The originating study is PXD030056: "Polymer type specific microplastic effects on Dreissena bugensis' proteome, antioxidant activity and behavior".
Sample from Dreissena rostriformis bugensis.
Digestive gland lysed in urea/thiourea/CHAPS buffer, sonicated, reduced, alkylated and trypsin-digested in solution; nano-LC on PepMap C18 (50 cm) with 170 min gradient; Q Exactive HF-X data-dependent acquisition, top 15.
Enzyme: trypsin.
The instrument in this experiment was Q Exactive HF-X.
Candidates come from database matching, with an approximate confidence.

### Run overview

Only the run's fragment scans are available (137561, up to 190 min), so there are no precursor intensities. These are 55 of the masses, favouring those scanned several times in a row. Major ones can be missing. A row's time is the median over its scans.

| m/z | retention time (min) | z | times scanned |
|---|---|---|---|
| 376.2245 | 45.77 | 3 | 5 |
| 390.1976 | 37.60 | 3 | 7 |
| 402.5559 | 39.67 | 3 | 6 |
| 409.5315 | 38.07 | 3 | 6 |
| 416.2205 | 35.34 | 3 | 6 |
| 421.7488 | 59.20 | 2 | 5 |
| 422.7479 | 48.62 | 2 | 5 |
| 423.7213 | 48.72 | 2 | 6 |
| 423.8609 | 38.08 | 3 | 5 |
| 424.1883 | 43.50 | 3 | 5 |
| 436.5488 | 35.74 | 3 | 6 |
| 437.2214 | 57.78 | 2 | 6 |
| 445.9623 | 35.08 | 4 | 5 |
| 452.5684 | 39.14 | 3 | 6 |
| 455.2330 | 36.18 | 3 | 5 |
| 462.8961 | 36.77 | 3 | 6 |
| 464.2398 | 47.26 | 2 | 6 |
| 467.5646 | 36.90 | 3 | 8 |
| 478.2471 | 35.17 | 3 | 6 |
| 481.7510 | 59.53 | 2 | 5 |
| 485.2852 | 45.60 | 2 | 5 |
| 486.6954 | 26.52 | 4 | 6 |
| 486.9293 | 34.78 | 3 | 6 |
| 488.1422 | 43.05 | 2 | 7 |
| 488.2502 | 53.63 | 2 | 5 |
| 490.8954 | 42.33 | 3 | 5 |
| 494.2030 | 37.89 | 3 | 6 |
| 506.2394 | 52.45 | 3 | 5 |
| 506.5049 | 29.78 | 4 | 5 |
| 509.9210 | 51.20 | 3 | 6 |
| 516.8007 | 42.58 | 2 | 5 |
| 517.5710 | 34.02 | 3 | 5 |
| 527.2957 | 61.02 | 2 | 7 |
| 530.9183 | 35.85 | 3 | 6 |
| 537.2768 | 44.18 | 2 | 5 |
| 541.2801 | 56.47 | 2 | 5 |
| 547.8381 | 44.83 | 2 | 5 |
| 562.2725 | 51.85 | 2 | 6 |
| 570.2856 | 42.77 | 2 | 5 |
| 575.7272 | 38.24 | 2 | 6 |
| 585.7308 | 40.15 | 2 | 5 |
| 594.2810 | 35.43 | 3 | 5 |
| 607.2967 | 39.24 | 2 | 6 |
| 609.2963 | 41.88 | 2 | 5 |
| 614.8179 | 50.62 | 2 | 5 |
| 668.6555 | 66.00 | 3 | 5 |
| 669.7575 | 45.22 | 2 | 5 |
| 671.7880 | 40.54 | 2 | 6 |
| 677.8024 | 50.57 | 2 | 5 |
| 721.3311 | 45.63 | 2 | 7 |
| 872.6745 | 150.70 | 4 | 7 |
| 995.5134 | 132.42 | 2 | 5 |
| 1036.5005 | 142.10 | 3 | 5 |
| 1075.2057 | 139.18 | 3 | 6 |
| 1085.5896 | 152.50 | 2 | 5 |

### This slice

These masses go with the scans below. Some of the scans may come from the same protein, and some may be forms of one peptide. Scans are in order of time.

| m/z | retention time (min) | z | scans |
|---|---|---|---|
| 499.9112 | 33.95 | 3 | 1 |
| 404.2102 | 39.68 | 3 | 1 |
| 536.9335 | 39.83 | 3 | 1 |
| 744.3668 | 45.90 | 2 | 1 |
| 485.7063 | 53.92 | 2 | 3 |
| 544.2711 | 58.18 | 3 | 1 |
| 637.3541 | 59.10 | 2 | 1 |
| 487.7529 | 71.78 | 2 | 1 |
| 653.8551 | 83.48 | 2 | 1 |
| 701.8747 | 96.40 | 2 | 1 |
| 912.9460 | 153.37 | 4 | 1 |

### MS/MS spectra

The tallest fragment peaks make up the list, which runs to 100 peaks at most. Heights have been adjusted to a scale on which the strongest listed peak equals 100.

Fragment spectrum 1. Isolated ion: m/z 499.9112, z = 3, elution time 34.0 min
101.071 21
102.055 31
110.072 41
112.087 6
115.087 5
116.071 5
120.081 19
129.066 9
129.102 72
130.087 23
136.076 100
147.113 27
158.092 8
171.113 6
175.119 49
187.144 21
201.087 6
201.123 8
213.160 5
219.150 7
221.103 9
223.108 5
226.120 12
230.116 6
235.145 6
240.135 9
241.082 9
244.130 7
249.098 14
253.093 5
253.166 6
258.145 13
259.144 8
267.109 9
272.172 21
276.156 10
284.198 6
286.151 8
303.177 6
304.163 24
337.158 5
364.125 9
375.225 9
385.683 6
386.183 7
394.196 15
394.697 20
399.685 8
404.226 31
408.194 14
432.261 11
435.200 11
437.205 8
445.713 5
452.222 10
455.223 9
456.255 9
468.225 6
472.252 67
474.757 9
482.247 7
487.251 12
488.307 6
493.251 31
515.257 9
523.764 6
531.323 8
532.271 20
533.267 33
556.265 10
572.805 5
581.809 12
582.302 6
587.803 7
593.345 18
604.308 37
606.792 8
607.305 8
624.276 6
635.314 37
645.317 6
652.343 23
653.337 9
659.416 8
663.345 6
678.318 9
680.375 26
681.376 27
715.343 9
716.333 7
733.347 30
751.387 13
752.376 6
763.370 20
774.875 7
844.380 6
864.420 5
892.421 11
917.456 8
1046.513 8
Top hit: IRSDYQEAETQR selected as M+2, probability 0.99
Matched peaks: {"y1": 175.119, "y2": 303.177, "y3": 404.226, "y4": 533.267, "y5": 604.308, "y6": 733.347, "b4": 472.252, "b5": 635.314, "b6": 763.370, "b7": 892.421, "y1-NH3": 158.092, "y2-NH3": 286.151, "y4-H2O": 515.257, "y6-H2O": 715.343, "y7-NH3": 844.380, "b2-NH3": 253.166, "b4-NH3": 455.223, "a7": 864.420, "immonium Q": 101.071, "immonium E": 102.055, "immonium R-NH3": 112.087, "immonium Y": 136.076}

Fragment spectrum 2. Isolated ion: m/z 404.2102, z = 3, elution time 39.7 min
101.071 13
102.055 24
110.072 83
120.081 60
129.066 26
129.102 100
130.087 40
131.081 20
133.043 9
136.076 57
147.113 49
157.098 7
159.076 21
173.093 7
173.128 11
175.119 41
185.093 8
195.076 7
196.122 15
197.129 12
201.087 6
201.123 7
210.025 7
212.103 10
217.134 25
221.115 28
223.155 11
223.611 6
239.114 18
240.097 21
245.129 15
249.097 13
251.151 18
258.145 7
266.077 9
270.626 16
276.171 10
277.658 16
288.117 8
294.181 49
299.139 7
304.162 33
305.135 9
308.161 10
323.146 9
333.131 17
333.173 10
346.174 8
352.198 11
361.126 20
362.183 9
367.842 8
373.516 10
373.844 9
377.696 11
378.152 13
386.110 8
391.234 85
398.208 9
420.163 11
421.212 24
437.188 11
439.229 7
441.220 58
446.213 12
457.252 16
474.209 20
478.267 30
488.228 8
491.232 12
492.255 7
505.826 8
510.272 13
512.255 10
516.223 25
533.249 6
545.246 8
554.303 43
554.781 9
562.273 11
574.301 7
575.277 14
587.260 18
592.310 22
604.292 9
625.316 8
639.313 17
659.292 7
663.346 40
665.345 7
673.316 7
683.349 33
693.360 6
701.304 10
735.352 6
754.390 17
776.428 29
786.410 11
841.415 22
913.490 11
Top hit: QQISAELHER, probability 0.99
Matched peaks: {"y1": 175.119, "y2": 304.162, "y3": 441.220, "y3++": 221.115, "y4": 554.303, "y4++": 277.658, "y5": 683.349, "y6": 754.390, "y6++": 377.696, "y7": 841.415, "y7++": 421.212, "y5-H2O": 665.345, "y5-H2O++": 333.173, "b2-H2O": 239.114, "b2-NH3": 240.097, "b3-H2O": 352.198, "b4-H2O": 439.229, "b5-H2O": 510.272, "b6-H2O": 639.313, "a1": 101.071, "prec-H2O+++": 398.208, "internal SAE": 288.117, "immonium E": 102.055, "immonium H": 110.072}
Likely interfering peptide: NGQHIANSPFK (3+), giving y1 147.113, y2 294.181, y3 391.234, b4 437.188, y4 478.267, y5 592.310, y6 663.346, b7 735.352, y7 776.428, y8 913.490

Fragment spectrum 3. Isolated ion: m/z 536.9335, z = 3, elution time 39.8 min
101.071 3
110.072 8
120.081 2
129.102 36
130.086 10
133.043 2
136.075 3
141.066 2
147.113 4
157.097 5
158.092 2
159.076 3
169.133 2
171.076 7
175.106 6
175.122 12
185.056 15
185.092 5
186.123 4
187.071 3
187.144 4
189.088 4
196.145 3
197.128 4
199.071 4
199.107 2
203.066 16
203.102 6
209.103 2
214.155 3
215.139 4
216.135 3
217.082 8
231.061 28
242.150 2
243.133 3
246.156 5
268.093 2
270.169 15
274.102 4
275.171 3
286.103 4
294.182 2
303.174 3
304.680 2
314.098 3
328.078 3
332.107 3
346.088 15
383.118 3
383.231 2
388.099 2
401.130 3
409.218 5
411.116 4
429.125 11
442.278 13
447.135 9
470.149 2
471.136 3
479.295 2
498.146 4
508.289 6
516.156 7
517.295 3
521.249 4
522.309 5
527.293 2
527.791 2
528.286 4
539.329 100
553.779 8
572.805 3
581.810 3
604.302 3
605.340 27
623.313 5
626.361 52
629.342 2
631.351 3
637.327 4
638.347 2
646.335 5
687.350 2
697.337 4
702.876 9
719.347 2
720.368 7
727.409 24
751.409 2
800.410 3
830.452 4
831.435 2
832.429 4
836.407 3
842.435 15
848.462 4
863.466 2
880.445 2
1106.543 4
Top hit: SKGETPEEKDFSVR, probability 0.90
Matched peaks: {"y1": 175.122, "y4": 508.289, "y5": 623.313, "y6": 751.409, "y7": 880.445, "y9": 1106.543, "y9++": 553.779, "y10++": 604.302, "y12++": 697.337, "b2": 216.135, "y1-NH3": 158.092, "b2-NH3": 199.107, "immonium F": 120.081}
Likely interfering peptide: TTLEEGKKDPVAYR (3+), giving b2 203.102, y3 409.218, y5 605.340, y6 720.368, y7 848.462

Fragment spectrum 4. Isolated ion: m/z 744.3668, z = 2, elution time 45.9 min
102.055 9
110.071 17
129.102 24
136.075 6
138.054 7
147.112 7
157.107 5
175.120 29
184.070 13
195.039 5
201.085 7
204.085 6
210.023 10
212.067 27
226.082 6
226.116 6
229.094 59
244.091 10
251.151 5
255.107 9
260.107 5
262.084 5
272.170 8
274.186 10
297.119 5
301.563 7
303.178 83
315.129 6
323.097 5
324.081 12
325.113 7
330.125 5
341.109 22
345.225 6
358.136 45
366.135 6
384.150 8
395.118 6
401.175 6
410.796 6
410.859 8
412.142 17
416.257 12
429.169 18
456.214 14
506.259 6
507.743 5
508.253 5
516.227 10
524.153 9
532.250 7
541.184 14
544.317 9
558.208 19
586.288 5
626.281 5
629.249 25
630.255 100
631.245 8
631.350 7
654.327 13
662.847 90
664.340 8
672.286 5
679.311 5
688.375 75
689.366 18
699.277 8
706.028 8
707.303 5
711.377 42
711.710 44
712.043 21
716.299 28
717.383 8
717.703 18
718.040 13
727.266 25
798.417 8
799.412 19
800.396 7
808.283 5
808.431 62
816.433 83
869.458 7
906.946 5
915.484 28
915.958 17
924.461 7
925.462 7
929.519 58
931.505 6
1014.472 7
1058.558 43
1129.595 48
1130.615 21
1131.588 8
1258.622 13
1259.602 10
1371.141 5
Top hit: NNEAEIQGSQAAVR selected as M+1, probability 0.99
Matched peaks: {"y1": 175.120, "y2": 274.186, "y3": 345.225, "y4": 416.257, "y5": 544.317, "y6": 631.350, "y7": 688.375, "y8": 816.433, "y9": 929.519, "y10": 1058.558, "y11": 1129.595, "y12": 1258.622, "b2": 229.094, "b3": 358.136, "b4": 429.169, "b5": 558.208, "y1-H2O": 157.107, "y8-H2O": 798.417, "y8-NH3": 799.412, "b2-NH3": 212.067, "b3-NH3": 341.109, "b4-NH3": 412.142, "b5-NH3": 541.184, "a4": 401.175, "internal NEA-H2O": 297.119, "internal NEA": 315.129, "immonium E": 102.055}

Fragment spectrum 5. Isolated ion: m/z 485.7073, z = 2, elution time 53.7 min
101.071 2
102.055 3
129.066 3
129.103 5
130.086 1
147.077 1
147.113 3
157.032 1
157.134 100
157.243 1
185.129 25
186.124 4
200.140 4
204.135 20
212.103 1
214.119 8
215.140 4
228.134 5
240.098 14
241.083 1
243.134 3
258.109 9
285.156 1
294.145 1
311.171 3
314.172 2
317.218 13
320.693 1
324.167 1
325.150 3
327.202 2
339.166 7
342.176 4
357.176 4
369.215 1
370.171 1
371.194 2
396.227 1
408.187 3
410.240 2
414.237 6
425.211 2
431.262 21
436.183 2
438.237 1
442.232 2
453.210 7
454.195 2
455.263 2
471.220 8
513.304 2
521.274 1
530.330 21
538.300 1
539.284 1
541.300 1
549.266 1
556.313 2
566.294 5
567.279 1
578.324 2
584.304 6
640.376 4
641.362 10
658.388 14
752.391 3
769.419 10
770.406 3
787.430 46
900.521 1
Top hit: not identified
Part of the spectrum fits: AIEQVNIGK (2+), giving y1 147.113, b2 185.129, y2 204.135, b3 314.172, y3 317.218, y4 431.262, b4 442.232, y5 530.330, b5 541.300, y6 658.388, y7 787.430, y8 900.521

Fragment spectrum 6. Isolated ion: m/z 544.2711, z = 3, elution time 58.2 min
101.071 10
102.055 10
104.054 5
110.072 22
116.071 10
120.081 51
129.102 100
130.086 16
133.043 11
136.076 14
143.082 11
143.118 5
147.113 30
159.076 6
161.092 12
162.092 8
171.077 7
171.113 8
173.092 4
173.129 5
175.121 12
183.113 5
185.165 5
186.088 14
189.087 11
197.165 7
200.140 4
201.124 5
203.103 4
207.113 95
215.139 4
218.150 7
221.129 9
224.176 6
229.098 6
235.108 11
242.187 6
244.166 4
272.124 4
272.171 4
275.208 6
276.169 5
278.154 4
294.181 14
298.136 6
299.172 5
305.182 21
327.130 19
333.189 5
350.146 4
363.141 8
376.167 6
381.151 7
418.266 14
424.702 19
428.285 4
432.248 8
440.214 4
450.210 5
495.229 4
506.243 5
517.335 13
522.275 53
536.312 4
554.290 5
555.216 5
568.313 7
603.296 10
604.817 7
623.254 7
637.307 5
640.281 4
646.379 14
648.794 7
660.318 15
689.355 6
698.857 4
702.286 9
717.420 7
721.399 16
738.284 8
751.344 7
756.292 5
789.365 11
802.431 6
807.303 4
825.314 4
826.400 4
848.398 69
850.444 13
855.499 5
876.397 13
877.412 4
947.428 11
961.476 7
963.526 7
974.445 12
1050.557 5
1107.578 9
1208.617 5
Top hit: SFSTTGSLEGQNFKK, probability 0.99
Matched peaks: {"y1": 147.113, "y2": 275.208, "y6": 721.399, "y7": 850.444, "y8": 963.526, "y9": 1050.557, "y10": 1107.578, "y10++": 554.290, "y11": 1208.617, "y11++": 604.817, "y13++": 698.857, "b2": 235.108, "y1-H2O": 129.102, "y1-NH3": 130.086, "a2": 207.113, "immonium Q": 101.071, "immonium E": 102.055, "immonium F": 120.081}

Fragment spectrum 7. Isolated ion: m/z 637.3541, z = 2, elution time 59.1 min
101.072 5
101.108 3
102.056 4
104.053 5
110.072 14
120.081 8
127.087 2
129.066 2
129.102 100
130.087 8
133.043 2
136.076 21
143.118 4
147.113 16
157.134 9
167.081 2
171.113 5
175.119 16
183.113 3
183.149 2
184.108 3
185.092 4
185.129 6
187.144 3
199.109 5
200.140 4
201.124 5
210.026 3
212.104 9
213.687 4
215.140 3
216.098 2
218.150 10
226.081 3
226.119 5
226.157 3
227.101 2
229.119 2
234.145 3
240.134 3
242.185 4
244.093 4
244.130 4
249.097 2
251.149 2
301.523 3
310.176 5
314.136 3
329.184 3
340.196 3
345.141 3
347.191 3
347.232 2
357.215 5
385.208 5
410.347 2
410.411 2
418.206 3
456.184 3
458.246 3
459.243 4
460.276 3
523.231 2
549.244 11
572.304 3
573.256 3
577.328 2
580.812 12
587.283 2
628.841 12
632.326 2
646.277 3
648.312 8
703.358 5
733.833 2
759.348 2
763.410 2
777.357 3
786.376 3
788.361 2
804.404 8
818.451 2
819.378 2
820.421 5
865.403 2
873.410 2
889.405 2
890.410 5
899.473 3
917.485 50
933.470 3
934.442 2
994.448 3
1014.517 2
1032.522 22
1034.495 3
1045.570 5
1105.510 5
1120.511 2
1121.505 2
Top hit: IKDLTNELEAK, probability 0.99
Matched peaks: {"y1": 147.113, "y2": 218.150, "y3": 347.191, "y4": 460.276, "y6": 703.358, "y7": 804.404, "y8": 917.485, "y8++": 459.243, "y9": 1032.522, "y10++": 580.812, "b2": 242.185, "b3": 357.215, "y1-H2O": 129.102, "y1-NH3": 130.087, "y2-H2O": 200.140, "y2-NH3": 201.124, "y3-H2O": 329.184, "y5-NH3": 572.304, "y8-H2O": 899.473, "y9-H2O": 1014.517, "prec-NH3++": 628.841, "internal TNE": 345.141, "immonium K": 101.108, "immonium E": 102.056}

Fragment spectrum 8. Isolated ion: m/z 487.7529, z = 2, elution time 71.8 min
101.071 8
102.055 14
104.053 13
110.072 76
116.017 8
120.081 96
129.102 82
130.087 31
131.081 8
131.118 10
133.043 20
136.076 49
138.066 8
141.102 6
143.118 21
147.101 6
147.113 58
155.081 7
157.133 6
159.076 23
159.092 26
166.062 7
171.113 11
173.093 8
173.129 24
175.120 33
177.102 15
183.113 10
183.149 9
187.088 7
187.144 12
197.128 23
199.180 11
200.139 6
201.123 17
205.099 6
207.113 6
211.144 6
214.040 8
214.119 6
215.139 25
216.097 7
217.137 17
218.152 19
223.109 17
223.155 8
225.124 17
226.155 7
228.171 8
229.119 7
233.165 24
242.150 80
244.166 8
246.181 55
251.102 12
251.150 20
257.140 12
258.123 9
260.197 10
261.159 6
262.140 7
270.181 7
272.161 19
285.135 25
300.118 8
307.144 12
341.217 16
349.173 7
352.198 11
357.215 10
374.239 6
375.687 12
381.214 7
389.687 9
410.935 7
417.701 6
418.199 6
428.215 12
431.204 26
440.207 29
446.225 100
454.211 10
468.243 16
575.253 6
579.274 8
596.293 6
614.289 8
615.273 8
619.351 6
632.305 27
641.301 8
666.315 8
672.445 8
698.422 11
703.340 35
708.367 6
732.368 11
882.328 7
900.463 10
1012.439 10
Top hit: TGIAWPSDK, probability 0.99
Matched peaks: {"y1": 147.113, "y2": 262.140, "y3": 349.173, "y4": 446.225, "y5": 632.305, "y6": 703.340, "b2": 159.076, "b3": 272.161, "y1-H2O": 129.102, "y1-NH3": 130.087, "y4-H2O": 428.215, "y5-H2O": 614.289, "y5-NH3": 615.273, "a2": 131.081, "a3": 244.166, "internal GIA": 242.150, "internal PSD": 300.118, "immonium W": 159.092}

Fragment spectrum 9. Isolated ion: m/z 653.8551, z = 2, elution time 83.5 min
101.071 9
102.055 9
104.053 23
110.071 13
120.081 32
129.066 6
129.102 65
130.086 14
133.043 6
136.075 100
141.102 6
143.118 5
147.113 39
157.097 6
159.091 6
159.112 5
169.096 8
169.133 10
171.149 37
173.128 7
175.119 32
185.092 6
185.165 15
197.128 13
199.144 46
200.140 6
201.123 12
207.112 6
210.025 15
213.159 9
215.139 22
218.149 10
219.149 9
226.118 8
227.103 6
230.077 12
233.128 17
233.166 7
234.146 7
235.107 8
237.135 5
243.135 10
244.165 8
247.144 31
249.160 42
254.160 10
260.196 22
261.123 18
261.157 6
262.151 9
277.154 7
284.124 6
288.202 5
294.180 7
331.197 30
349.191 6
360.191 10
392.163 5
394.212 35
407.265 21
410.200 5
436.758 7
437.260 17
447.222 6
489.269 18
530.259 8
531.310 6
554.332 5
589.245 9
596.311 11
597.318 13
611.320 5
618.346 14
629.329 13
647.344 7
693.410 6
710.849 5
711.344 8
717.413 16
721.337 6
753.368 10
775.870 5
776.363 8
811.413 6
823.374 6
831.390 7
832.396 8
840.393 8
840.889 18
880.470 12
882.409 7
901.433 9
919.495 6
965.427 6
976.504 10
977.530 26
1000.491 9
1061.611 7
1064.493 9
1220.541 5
Top hit: VVMPYVSTVPSK, probability 0.99
Matched peaks: {"y1": 147.113, "y2": 234.146, "y3": 331.197, "y5": 531.310, "y6": 618.346, "y7": 717.413, "y8": 880.470, "y9": 977.530, "y9++": 489.269, "b2": 199.144, "b9": 976.504, "y1-H2O": 129.102, "y1-NH3": 130.086, "a2": 171.149, "internal PYV": 360.191, "internal MPY": 392.163, "internal PYVS": 447.222, "internal PYVSTV": 647.344, "immonium M": 104.053, "immonium Y": 136.075}

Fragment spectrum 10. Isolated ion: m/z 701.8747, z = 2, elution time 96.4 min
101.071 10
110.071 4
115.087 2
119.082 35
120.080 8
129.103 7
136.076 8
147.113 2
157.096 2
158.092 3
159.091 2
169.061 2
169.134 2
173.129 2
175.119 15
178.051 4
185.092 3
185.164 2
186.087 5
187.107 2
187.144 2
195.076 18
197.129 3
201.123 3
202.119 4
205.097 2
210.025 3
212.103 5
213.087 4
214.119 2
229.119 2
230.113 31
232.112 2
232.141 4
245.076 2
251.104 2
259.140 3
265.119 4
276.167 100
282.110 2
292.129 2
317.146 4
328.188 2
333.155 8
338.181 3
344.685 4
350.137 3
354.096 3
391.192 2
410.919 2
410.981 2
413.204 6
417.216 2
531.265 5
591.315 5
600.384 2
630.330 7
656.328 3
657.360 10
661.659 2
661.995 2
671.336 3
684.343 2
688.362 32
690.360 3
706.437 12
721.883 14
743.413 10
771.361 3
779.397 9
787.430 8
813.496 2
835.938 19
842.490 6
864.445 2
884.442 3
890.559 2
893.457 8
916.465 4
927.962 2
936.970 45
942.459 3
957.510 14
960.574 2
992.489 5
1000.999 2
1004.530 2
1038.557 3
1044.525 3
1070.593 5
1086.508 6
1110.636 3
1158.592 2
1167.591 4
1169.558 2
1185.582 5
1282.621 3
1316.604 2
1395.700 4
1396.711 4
Top hit: FGQIDVLVNNAGR, probability 0.90
Matched peaks: {"y1": 175.119, "y2": 232.141, "y4": 417.216, "y5": 531.265, "y6": 630.330, "y7": 743.413, "y8": 842.490, "y9": 957.510, "y10": 1070.593, "b2": 205.097, "b3": 333.155, "y1-NH3": 158.092, "y11-NH3++": 591.315, "immonium Q": 101.071, "immonium F": 120.080}

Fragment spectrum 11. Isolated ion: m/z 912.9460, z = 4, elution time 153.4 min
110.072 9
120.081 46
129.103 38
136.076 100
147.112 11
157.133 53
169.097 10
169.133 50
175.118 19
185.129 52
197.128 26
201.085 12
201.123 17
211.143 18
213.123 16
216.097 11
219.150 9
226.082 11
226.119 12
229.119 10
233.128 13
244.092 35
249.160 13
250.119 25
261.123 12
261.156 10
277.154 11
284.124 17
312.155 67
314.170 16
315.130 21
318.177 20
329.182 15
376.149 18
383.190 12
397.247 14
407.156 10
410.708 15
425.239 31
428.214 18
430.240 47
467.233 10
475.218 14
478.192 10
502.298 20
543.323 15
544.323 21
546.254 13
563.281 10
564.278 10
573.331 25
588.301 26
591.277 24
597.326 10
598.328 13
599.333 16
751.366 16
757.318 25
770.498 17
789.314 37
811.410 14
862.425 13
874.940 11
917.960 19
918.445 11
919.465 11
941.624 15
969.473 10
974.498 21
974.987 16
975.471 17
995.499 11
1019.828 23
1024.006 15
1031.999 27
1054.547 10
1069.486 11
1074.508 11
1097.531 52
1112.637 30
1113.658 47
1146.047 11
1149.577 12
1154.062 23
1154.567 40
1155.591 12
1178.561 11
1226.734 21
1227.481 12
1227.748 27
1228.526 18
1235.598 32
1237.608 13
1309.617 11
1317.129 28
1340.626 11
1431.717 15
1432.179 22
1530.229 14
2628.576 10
Top hit: LAENYPVDLYYLMDLSNSMKDDKENLAALGNK selected as M+1, probability 0.99
Matched peaks: {"y1": 147.112, "y2": 261.156, "y3": 318.177, "y5": 502.298, "y6": 573.331, "y17++": 917.960, "y18++": 974.498, "y19++": 1031.999, "y20++": 1097.531, "y21++": 1154.062, "y22++": 1235.598, "y23++": 1317.129, "y27+++": 1019.828, "b2": 185.129, "b3": 314.170, "b4": 428.214, "b5": 591.277, "b10": 1178.561, "y1-H2O": 129.103, "y11-NH3": 1155.591, "a2": 157.133, "a5": 563.281, "internal PVD": 312.155, "internal AEN": 315.130, "internal ENY": 407.156, "internal PVDL": 425.239, "internal YPVD": 475.218, "internal AENY": 478.192, "internal PVDLY": 588.301, "internal PVDLYY": 751.366, "immonium Y": 136.076, "y21++ isotope": 1154.567}

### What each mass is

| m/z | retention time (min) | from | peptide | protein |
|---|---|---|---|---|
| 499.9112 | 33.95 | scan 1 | IRSDYQEAETQR selected as M+2 | Coiled-coil domain-containing protein 39 (A0A9D4G8B6) |
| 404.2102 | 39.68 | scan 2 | QQISAELHER | Coiled-coil domain-containing protein 39 (A0A9D4G8B6) |
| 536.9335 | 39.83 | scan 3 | SKGETPEEKDFSVR | Coiled-coil domain-containing protein 39 (A0A9D4G8B6) |
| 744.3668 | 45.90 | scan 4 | NNEAEIQGSQAAVR selected as M+1 | Coiled-coil domain-containing protein 39 (A0A9D4G8B6) |
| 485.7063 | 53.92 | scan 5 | no label | - |
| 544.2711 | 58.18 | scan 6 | SFSTTGSLEGQNFKK | Peptidase C1A papain C-terminal domain-containing protein (A0A9D4M5E5) |
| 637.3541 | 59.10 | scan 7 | IKDLTNELEAK | Coiled-coil domain-containing protein 39 (A0A9D4G8B6) |
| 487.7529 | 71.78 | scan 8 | TGIAWPSDK | Cell cycle control protein 50A (A0A9D4RKD8) |
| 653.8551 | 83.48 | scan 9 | VVMPYVSTVPSK | Integrin beta (A0A9D4MDC5) |
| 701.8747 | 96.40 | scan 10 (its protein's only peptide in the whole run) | FGQIDVLVNNAGR | Dehydrogenase/reductase SDR family member 7 (A0A9D4LLX1) (rests on one peptide) |
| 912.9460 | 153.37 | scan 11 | LAENYPVDLYYLMDLSNSMKDDKENLAALGNK selected as M+1 | Integrin beta (A0A9D4MDC5) |

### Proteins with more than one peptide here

- Scans 1, 2, 3, 4 and 7: 5 peptides of Coiled-coil domain-containing protein 39 (DPMN_140825, A0A9D4G8B6, Dreissena polymorpha). These scans cover residues 225-236, 335-348, 401-411, 619-628 and 766-779 of its 887 residues.
- Scans 9 and 11: 2 peptides of Integrin beta (DPMN_036861, A0A9D4MDC5, Dreissena polymorpha). These scans cover residues 5-36 and 59-70 of its 680 residues.